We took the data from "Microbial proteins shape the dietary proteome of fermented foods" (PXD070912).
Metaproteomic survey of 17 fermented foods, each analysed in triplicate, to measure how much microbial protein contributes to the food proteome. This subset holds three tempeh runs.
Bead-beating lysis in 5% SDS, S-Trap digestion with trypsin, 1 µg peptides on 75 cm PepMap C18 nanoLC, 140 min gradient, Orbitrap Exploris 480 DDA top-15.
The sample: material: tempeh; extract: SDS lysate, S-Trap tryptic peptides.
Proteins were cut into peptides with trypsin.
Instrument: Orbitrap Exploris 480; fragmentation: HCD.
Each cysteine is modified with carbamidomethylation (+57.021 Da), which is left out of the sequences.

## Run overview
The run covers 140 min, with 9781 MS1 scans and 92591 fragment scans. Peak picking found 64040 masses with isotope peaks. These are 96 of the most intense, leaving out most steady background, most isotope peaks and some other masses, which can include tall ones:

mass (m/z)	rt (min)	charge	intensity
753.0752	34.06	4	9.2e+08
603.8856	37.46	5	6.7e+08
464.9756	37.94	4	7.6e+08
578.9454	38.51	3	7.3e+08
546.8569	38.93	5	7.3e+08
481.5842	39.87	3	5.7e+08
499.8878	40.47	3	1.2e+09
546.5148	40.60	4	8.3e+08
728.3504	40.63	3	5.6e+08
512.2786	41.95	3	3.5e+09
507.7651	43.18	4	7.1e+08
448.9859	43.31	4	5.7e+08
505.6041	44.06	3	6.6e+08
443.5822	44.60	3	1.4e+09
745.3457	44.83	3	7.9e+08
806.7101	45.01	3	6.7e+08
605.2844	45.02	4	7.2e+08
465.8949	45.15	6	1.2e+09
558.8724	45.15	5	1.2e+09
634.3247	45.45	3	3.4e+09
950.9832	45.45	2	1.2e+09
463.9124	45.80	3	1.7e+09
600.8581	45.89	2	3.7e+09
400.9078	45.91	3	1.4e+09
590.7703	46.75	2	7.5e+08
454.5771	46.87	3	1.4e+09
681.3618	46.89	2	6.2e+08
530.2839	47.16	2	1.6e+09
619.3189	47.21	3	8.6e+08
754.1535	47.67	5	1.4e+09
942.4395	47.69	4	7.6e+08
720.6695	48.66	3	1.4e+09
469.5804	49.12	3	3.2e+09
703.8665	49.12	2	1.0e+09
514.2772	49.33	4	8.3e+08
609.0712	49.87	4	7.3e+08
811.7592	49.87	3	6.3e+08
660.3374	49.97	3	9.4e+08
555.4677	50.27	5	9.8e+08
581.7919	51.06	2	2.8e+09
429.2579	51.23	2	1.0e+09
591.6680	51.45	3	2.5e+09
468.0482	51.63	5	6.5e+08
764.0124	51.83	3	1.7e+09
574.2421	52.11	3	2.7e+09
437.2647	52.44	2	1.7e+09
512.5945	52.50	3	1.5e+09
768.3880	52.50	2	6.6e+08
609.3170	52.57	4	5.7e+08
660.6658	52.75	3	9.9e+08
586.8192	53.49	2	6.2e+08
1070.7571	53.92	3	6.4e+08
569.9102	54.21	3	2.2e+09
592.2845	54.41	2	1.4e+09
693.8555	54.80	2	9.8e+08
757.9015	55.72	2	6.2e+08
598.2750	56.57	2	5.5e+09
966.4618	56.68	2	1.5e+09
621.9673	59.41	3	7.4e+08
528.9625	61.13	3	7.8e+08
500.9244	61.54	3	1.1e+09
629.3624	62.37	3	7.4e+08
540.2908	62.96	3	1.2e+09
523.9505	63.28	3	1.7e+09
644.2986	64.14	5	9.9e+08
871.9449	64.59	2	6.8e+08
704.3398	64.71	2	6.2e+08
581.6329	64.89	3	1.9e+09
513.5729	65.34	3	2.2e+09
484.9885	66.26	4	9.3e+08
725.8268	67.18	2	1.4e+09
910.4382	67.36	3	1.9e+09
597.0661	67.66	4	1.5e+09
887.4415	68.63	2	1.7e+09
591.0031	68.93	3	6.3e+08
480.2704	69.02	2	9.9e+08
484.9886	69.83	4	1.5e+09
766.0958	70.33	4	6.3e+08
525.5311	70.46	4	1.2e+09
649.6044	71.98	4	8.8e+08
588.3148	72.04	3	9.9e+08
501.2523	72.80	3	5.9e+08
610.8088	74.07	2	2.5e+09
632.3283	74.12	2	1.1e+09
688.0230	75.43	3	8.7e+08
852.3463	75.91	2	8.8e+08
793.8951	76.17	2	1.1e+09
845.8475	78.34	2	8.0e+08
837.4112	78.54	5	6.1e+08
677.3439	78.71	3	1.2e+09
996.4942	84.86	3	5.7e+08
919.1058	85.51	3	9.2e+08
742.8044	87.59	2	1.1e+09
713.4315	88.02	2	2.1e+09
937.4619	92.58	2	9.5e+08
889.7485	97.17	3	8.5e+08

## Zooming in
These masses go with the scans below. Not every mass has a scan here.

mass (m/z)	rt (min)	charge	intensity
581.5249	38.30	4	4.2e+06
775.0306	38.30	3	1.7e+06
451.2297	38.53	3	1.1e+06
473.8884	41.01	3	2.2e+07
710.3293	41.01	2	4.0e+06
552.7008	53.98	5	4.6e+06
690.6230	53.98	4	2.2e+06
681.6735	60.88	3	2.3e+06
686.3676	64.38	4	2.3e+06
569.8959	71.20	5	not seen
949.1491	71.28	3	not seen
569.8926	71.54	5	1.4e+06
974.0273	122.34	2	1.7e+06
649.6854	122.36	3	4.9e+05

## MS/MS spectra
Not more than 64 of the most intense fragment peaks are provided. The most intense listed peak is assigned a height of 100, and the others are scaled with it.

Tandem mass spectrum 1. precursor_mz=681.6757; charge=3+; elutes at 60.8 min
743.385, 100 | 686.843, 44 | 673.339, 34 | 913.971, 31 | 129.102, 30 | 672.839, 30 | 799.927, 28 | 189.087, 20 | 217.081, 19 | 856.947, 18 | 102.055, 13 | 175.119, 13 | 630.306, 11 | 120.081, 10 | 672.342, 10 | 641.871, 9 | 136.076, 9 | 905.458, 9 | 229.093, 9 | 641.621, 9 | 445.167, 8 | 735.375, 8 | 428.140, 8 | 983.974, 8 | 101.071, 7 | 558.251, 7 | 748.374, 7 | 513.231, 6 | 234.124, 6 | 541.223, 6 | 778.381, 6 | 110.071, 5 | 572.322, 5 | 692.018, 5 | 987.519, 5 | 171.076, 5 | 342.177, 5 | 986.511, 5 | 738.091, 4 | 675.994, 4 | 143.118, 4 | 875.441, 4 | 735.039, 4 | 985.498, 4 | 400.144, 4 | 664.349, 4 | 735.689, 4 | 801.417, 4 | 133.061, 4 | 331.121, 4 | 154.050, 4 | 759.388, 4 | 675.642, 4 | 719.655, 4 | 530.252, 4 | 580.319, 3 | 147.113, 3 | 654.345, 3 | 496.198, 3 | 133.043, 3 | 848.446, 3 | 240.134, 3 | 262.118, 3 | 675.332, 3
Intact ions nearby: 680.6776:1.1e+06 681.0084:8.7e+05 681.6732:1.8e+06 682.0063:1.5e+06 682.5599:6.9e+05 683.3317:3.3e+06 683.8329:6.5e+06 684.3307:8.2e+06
Best candidate: SENNIILNAEEEENLRR
Match confidence: 90%
Peak labels:
743.39 y12²⁺
686.84 y11²⁺
913.97 y15²⁺
799.93 y13²⁺
189.09 a2
217.08 b2
856.95 y14²⁺
102.06 imm(E)
175.12 y1
630.31 y10²⁺
905.46 y15-NH3²⁺
229.09 int NN
445.17 b4
428.14 b4-NH3
558.25 b5
541.22 b5-NH3
342.18 int NNI
675.99 precursor-NH3³⁺
331.12 b3
530.25 a5

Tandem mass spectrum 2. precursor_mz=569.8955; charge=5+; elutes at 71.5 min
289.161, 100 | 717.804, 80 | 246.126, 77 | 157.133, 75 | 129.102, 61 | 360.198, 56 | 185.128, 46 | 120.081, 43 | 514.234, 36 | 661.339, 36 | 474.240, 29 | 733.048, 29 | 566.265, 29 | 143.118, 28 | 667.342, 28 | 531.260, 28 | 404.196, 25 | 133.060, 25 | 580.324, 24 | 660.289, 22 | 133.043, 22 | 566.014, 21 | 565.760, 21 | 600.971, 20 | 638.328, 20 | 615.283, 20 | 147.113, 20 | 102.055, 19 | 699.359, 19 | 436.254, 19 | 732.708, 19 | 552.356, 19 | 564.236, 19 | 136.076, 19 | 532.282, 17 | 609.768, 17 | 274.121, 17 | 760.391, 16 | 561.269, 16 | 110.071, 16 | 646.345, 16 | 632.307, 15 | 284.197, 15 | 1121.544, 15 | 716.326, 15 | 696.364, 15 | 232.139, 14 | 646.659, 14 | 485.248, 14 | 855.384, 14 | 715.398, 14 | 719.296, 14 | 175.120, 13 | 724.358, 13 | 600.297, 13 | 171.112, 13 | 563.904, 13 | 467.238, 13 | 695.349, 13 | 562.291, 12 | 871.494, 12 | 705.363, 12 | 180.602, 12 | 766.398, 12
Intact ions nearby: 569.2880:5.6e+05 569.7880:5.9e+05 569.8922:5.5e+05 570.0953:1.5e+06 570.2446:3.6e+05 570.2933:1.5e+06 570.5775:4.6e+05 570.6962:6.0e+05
Best candidate: ALVVHELEDDLGKGGHELSLTTGNAGGR
Match confidence: 90%
Peak labels:
289.16 y3
157.13 a2
360.20 y4
185.13 b2
514.23 y6-NH3
474.24 y5
667.34 b19³⁺
531.26 y6
638.33 b18³⁺
615.28 y7-NH3
102.06 imm(E)
561.27 b10²⁺
110.07 imm(H)
632.31 y7
284.20 b3
1121.54 b10
716.33 y8-NH3
232.14 y2
175.12 y1
467.24 y10²⁺
180.60 y4²⁺

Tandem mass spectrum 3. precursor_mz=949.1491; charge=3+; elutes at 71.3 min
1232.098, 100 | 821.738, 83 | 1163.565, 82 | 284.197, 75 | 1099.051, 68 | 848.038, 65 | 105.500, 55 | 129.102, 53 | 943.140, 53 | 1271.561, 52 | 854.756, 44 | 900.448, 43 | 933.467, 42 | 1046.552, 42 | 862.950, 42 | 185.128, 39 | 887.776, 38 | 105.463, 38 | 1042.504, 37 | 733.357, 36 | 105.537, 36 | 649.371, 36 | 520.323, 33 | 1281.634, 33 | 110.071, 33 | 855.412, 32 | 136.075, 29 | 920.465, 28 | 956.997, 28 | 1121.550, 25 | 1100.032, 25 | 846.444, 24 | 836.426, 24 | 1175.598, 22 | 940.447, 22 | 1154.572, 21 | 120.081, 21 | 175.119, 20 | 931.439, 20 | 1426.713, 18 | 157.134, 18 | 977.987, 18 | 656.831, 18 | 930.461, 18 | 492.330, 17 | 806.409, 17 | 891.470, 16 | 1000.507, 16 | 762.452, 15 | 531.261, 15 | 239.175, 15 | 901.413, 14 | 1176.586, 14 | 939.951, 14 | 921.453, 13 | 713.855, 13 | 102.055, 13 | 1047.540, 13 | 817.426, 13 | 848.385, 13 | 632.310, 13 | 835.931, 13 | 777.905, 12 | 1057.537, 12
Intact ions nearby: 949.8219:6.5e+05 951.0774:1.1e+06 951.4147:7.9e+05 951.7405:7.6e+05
The same neutral mass as scan 2, in a different charge state and at about the same time. Recurring here: scan 2's b2, b3, b10, y1, y6 and y7.
Best candidate: ALVVHELEDDLGKGGHELSLTTGNAGGR
Match confidence: 99%
Peak labels:
1232.10 y24²⁺
1163.57 y23²⁺
284.20 b3
1099.05 y22²⁺
943.14 precursor-H2O³⁺
854.76 y25³⁺
900.45 b17²⁺
933.47 y10
1046.55 y11
862.95 y18²⁺
185.13 b2
887.78 y26³⁺
1042.50 y21²⁺
733.36 y8
649.37 b6
520.32 b5
1281.63 y25²⁺
110.07 imm(H)
920.47 y19²⁺
957.00 b18²⁺
1121.55 b10
846.44 y9
836.43 b16²⁺ iso1
1175.60 y12
1154.57 y23-H2O²⁺
175.12 y1
1426.71 y15
157.13 a2
977.99 y20²⁺
656.83 y13²⁺
492.33 a5
806.41 y17²⁺
1000.51 b19²⁺
762.45 b7
531.26 y6
713.86 y15²⁺
102.06 imm(E)
632.31 y7
835.93 b16²⁺
777.91 y16²⁺

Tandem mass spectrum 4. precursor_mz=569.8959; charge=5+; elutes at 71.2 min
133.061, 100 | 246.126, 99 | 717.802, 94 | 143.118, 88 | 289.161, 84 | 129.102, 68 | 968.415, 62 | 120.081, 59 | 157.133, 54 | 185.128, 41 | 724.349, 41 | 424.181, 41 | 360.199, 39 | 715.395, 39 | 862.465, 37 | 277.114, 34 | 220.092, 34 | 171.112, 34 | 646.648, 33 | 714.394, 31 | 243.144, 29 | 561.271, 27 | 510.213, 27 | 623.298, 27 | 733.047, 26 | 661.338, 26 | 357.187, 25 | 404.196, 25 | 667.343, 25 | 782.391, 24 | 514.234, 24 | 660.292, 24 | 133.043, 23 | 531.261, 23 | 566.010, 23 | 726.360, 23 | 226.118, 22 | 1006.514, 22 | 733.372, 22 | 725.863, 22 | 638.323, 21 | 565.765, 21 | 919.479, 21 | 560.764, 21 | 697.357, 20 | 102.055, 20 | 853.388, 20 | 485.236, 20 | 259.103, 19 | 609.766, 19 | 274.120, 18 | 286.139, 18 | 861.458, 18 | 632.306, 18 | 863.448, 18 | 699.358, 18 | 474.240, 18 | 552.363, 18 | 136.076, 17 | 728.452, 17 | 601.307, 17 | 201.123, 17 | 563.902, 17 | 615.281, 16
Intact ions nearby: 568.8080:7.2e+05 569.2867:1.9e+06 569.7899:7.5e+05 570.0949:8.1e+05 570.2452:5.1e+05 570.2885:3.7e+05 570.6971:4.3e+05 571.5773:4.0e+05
The same precursor as scan 2 and at about the same time. The peaks in common include that scan's b10²⁺, b18³⁺, b19³⁺, y3, y4, y5, y6 and y7.
Best candidate: ALVVHELEDDLGKGGHELSLTTGNAGGR
Match confidence: 90%
Peak labels:
289.16 y3
157.13 a2
185.13 b2
360.20 y4
243.14 int GKG
561.27 b10²⁺
733.05 y22³⁺
667.34 b19³⁺
514.23 y6-NH3
531.26 y6
1006.51 b9
733.37 y8
638.32 b18³⁺
102.06 imm(E)
286.14 int DLG
632.31 y7
474.24 y5
615.28 y7-NH3

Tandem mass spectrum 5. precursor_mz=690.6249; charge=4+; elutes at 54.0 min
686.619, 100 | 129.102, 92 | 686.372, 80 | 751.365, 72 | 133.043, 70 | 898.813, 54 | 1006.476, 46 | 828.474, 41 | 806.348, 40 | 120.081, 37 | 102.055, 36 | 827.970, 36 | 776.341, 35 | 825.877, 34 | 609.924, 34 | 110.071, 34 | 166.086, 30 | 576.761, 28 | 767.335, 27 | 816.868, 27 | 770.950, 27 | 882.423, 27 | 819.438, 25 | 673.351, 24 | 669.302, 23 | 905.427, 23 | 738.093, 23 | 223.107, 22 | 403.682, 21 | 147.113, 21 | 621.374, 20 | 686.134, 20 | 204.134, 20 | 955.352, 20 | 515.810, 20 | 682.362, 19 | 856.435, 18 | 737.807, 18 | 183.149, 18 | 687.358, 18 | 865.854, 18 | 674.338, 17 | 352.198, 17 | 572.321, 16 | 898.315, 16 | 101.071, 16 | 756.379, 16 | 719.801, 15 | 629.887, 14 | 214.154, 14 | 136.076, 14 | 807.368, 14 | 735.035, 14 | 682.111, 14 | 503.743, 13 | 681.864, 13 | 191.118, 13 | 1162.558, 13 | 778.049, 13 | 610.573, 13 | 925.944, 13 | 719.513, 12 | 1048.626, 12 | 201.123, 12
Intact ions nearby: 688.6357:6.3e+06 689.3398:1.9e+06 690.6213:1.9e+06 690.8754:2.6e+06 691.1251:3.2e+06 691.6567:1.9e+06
Best candidate: QLLRPGTGPKPIPGQNVTVHCTGFGK
Match confidence: 90%
Peak labels:
686.62 precursor-NH3⁴⁺ iso1
129.10 y1-H2O
686.37 precursor-NH3⁴⁺
751.37 y14²⁺
133.04 imm(C(cam))
1006.48 y9
828.47 b16²⁺ iso1
120.08 imm(F)
827.97 b16²⁺
110.07 imm(H)
770.95 b15²⁺
669.30 y6
905.43 y8
403.68 y7²⁺
147.11 y1
621.37 b12-NH3²⁺
204.13 y2
515.81 b10-H2O²⁺
856.44 y16²⁺
101.07 a1
629.89 b12²⁺
214.15 a2
503.74 y9²⁺
1048.63 b10

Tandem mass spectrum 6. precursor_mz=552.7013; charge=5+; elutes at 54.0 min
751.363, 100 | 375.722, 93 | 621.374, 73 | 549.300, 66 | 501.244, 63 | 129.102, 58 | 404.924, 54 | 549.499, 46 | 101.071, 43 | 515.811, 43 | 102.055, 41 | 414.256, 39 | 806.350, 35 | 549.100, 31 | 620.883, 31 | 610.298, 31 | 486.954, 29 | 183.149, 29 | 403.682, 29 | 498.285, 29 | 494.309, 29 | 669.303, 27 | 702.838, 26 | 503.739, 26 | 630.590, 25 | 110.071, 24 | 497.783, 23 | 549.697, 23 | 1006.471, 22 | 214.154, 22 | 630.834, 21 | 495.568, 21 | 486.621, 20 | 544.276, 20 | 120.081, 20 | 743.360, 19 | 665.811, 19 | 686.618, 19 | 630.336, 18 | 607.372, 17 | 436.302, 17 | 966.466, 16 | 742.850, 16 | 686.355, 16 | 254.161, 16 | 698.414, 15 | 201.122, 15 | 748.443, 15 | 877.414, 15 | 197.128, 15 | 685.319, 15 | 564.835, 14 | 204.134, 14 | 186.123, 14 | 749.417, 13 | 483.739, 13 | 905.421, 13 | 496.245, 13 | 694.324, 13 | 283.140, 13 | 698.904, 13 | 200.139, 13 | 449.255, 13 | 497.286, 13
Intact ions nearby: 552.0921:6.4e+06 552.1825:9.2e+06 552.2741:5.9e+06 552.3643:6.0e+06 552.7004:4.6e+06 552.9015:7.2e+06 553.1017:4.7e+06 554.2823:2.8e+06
The same neutral mass as scan 5, at another charge and at about the same time. The peaks in common include scan 5's y2, y6, y7²⁺, y8, y9, y9²⁺ and y14²⁺.
Best candidate: QLLRPGTGPKPIPGQNVTVHCTGFGK
Match confidence: 90%
Peak labels:
751.36 y14²⁺
621.37 b12-NH3²⁺
549.30 precursor-NH3⁵⁺
501.24 y14³⁺
129.10 y1-H2O
549.50 precursor-NH3⁵⁺ iso1
101.07 a1
515.81 b10-H2O²⁺
806.35 y7
549.10 precursor-H2O⁵⁺
620.88 b12-H2O²⁺
610.30 y11²⁺
403.68 y7²⁺
494.31 b4-NH3
669.30 y6
702.84 y13²⁺
503.74 y9²⁺
110.07 imm(H)
549.70 precursor-NH3⁵⁺ iso2
1006.47 y9
214.15 a2
544.28 y10-H2O²⁺
120.08 imm(F)
665.81 y12-NH3²⁺
742.85 y14-NH3²⁺
254.16 int RP
698.41 b14-NH3²⁺
201.12 int VT
748.44 b7-H2O
564.84 b11-NH3²⁺
204.13 y2
186.12 y2-H2O
749.42 b7-NH3
905.42 y8
694.32 y13-NH3²⁺
283.14 int PGQ

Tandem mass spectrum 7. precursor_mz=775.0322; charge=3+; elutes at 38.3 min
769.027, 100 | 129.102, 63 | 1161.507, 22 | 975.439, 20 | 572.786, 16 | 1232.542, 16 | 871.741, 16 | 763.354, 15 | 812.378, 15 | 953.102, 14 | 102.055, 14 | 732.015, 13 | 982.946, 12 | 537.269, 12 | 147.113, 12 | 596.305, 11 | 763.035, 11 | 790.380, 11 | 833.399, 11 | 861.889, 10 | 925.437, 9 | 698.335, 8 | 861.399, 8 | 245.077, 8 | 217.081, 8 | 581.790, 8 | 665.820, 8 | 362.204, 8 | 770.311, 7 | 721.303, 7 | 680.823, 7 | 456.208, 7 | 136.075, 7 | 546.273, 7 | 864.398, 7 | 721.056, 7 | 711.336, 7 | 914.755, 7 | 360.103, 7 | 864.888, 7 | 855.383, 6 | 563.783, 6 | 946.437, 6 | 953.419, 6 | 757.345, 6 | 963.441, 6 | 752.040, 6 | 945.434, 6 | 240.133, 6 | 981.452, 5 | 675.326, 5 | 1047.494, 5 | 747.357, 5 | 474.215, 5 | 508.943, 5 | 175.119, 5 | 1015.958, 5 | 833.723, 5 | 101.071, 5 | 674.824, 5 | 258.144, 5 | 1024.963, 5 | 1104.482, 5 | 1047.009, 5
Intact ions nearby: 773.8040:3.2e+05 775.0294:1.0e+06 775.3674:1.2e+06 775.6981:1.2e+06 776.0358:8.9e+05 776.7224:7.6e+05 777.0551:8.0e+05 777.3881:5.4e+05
Best candidate: ETKDKTMEKAGEYTDYASQK
Match confidence: 99%
Peak labels:
769.03 precursor-H2O³⁺
129.10 y1-H2O
1161.51 y10
975.44 y8
572.79 b10-H2O²⁺
1232.54 y11
812.38 y7
102.06 a1
732.02 y19³⁺
982.95 y17²⁺
537.27 b9-H2O²⁺
147.11 y1
596.31 y5
925.44 y16²⁺
698.34 y18³⁺
861.40 y15²⁺
217.08 int TD
581.79 b10²⁺
665.82 b12-H2O²⁺
362.20 y3
680.82 y12²⁺
456.21 b4-H2O
136.08 imm(Y)
546.27 b9²⁺
864.40 b15²⁺
711.34 y6
855.38 b15-H2O²⁺
946.44 b8-H2O iso1
963.44 b8
945.43 b8-H2O
981.45 b17²⁺
675.33 b12²⁺ iso1
747.36 b13-H2O²⁺
474.22 b4
1015.96 b18-H2O²⁺
101.07 imm(Q)
674.82 b12²⁺
258.14 y2-NH3
1024.96 b18²⁺
1104.48 y9
1047.01 y18²⁺

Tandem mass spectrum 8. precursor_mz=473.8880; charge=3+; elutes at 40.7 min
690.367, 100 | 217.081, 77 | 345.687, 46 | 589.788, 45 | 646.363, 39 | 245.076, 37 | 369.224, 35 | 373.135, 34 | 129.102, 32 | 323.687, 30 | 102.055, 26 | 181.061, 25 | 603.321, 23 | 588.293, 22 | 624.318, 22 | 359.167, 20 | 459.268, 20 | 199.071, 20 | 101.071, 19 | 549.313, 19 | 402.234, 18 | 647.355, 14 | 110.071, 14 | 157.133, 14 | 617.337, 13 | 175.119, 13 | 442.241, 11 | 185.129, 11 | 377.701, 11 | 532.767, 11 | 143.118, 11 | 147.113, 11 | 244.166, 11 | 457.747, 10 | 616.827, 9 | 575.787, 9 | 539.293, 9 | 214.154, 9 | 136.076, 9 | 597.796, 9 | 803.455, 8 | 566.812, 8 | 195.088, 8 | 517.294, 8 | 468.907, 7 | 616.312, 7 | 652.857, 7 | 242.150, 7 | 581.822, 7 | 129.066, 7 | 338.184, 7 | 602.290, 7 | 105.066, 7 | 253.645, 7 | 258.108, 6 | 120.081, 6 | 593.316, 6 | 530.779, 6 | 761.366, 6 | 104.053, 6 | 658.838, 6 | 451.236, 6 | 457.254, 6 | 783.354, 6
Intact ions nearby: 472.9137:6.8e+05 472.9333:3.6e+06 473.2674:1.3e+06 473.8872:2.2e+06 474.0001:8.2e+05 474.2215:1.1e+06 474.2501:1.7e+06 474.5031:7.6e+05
Best candidate: DEDEQIPSHPPR
Match confidence: 99%
Peak labels:
690.37 y6
217.08 a2
345.69 y6²⁺
245.08 b2
369.22 y3
373.14 int DEQ
102.06 imm(E)
588.29 y10²⁺
101.07 imm(Q)
402.23 y7²⁺
110.07 imm(H)
175.12 y1
457.75 y8-NH3²⁺
803.46 y7
253.65 y4²⁺
593.32 y5
530.78 y9²⁺
457.25 y8-H2O²⁺

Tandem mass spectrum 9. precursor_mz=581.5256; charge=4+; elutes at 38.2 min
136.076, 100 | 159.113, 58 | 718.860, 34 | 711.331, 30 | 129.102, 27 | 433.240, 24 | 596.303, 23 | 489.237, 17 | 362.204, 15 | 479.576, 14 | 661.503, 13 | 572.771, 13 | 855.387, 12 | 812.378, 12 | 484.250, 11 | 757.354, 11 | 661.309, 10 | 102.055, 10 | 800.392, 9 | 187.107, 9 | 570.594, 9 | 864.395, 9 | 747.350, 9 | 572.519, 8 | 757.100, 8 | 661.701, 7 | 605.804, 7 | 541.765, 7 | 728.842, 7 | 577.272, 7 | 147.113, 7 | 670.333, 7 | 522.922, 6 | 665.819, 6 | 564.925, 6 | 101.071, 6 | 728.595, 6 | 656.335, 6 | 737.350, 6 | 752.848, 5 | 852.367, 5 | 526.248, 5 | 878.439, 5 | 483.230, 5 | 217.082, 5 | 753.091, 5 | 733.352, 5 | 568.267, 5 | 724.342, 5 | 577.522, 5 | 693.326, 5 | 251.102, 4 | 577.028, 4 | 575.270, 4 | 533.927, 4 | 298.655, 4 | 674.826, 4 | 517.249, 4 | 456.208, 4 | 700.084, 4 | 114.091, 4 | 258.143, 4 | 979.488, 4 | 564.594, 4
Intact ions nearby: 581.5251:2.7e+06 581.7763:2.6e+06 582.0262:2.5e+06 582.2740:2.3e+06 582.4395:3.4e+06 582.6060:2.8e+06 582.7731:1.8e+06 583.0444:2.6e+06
Same neutral mass as scan 7, in a different charge state and at about the same time. Recurring here: that scan's b12²⁺, b15²⁺, y1, y3, y5, y6 and y7.
Best candidate: ETKDKTMEKAGEYTDYASQK
Match confidence: 90%
Peak labels:
136.08 imm(Y)
711.33 y6
129.10 y1-H2O
433.24 y4
596.30 y5
362.20 y3
855.39 b15-H2O²⁺
812.38 y7
102.06 a1
864.40 b15²⁺
747.35 b13-H2O²⁺
577.27 precursor-NH3⁴⁺
147.11 y1
665.82 b12-H2O²⁺
101.07 imm(Q)
217.08 int TD
577.52 precursor-NH3⁴⁺ iso1
693.33 y6-H2O
298.66 y5²⁺
674.83 b12²⁺
456.21 b4-H2O
258.14 y2-NH3

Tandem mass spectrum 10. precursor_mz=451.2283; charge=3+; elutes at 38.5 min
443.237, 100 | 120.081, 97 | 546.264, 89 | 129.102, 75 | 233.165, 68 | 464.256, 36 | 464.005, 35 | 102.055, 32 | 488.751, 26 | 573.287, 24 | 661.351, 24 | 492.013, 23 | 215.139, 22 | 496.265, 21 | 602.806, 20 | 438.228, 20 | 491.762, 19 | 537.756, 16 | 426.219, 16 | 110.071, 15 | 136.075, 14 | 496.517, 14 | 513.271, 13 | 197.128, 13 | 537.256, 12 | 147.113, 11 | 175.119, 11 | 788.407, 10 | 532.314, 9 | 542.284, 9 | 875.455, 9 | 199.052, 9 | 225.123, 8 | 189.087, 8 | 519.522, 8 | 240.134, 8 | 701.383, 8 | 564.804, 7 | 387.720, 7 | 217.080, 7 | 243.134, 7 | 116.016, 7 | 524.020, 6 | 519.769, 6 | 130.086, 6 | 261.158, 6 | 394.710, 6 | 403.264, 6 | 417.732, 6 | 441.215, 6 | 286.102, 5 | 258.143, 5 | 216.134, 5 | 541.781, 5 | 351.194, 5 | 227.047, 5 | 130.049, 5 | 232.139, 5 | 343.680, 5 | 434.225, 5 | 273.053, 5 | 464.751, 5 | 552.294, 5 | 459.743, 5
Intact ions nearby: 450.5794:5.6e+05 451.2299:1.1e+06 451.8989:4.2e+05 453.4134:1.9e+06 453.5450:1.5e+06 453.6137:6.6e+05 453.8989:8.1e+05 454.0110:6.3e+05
Best candidate: FIDTSSKFGHGR
Match confidence: 99%
Peak labels:
120.08 imm(F)
546.26 y10²⁺
233.17 a2
488.75 y9²⁺
573.29 y5
602.81 y11²⁺
438.23 y8²⁺
537.76 y10-NH3²⁺
426.22 y4
110.07 imm(H)
537.26 y10-H2O²⁺
175.12 y1
788.41 y7
875.46 y8
189.09 int TS
701.38 y6
217.08 int DT
261.16 b2
394.71 y7²⁺
216.13 int SK
351.19 y6²⁺
232.14 y2

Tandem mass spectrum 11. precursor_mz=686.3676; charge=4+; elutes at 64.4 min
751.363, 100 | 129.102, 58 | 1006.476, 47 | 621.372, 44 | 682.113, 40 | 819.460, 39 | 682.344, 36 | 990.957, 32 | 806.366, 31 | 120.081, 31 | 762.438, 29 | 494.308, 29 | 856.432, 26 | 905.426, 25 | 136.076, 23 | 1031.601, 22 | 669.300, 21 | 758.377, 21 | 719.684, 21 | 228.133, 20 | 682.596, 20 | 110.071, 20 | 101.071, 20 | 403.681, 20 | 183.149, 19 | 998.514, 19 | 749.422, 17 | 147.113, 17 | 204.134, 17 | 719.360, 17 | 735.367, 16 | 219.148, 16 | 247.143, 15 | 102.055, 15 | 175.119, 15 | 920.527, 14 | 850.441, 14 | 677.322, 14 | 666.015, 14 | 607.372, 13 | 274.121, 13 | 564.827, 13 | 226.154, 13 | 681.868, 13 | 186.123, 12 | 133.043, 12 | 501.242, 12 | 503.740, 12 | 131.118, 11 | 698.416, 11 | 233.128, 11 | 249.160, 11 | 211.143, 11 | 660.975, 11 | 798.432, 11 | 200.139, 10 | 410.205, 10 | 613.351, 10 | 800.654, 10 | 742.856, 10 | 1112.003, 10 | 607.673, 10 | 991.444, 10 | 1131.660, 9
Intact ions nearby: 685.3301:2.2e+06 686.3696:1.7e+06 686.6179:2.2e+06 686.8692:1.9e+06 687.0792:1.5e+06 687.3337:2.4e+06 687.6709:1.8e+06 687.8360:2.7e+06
Compared with scan 6, this peptide measures about 17.03 Da lighter. Shared peaks include that scan's y6, y7, y7²⁺, y8, y9, y9²⁺, y14²⁺ and y14³⁺.
Best candidate: [Gln->pyro-Glu]-QLLRPGTGPKPIPGQNVTVHCTGFGK
Match confidence: 99%
Peak labels:
751.36 y14²⁺
129.10 y1-H2O
1006.48 y9
621.37 b12²⁺
682.11 precursor-NH3⁴⁺
819.46 b16²⁺
806.37 y7
120.08 imm(F)
762.44 b15²⁺
494.31 b4
856.43 y16²⁺
905.43 y8
1031.60 b10
669.30 y6
110.07 imm(H)
101.07 imm(Q)
403.68 y7²⁺
183.15 int PI-CO
749.42 b7
147.11 y1
204.13 y2
564.83 b11²⁺
226.15 int PK
681.87 precursor-H2O⁴⁺
186.12 y2-H2O
133.04 imm(C(cam))
501.24 y14³⁺
503.74 y9²⁺
698.42 b14²⁺
211.14 int PI
410.21 int PGTGP
613.35 b18³⁺
742.86 y14-NH3²⁺

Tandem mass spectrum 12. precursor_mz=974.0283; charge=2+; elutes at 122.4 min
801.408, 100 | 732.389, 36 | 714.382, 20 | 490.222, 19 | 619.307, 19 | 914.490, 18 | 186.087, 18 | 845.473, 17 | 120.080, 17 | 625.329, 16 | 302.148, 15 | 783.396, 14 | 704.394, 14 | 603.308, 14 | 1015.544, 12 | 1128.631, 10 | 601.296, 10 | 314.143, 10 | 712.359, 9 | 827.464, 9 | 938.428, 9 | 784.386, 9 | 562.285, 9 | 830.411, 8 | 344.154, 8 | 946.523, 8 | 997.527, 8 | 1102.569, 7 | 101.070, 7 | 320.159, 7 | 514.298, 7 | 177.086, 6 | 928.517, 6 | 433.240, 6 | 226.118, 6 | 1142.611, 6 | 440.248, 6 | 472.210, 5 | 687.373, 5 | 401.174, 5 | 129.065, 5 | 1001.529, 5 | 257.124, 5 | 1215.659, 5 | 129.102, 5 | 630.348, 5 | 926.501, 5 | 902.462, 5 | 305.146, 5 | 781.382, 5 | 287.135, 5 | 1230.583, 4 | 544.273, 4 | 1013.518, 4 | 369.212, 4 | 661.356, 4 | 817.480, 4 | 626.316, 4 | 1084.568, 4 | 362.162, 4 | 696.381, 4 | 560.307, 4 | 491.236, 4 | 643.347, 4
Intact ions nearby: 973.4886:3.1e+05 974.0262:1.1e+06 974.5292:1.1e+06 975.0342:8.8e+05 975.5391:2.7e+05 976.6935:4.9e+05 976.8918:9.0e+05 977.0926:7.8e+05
Best candidate: ATFLEGIITSLPTLGAGQSA
Match confidence: 99%
Peak labels:
801.41 y9
732.39 b7
714.38 b7-H2O
490.22 y6
619.31 b6
914.49 y10
186.09 int GQ
845.47 b8
120.08 imm(F)
302.15 b3-H2O
783.40 y9-H2O
704.39 a7
603.31 y7
1015.54 b10-H2O
1128.63 b11-H2O
601.30 b6-H2O
314.14 int GAGQ
827.46 b8-H2O
784.39 y9-NH3
562.29 b5
344.15 y4-H2O
946.52 b9
1102.57 y12
101.07 imm(Q)
320.16 b3
177.09 y2
928.52 b9-H2O
433.24 b4
440.25 int PTLGA
472.21 y6-H2O
129.07 int GA
1001.53 y11
257.12 int AGQ
1215.66 y13
305.15 y3
287.14 y3-H2O
544.27 b5-H2O
369.21 int PTLG
817.48 a8
1084.57 y12-H2O
362.16 y4

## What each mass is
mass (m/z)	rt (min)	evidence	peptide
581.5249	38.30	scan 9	ETKDKTMEKAGEYTDYASQK
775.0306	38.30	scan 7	ETKDKTMEKAGEYTDYASQK
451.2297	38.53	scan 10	FIDTSSKFGHGR
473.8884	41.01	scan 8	DEDEQIPSHPPR
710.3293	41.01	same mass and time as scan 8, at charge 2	DEDEQIPSHPPR
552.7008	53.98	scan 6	QLLRPGTGPKPIPGQNVTVHCTGFGK
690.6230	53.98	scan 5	QLLRPGTGPKPIPGQNVTVHCTGFGK
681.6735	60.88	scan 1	SENNIILNAEEEENLRR
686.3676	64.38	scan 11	[Gln->pyro-Glu]-QLLRPGTGPKPIPGQNVTVHCTGFGK
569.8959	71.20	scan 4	ALVVHELEDDLGKGGHELSLTTGNAGGR
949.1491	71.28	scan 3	ALVVHELEDDLGKGGHELSLTTGNAGGR
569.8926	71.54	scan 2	ALVVHELEDDLGKGGHELSLTTGNAGGR
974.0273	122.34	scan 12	ATFLEGIITSLPTLGAGQSA
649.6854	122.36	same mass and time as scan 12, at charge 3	ATFLEGIITSLPTLGAGQSA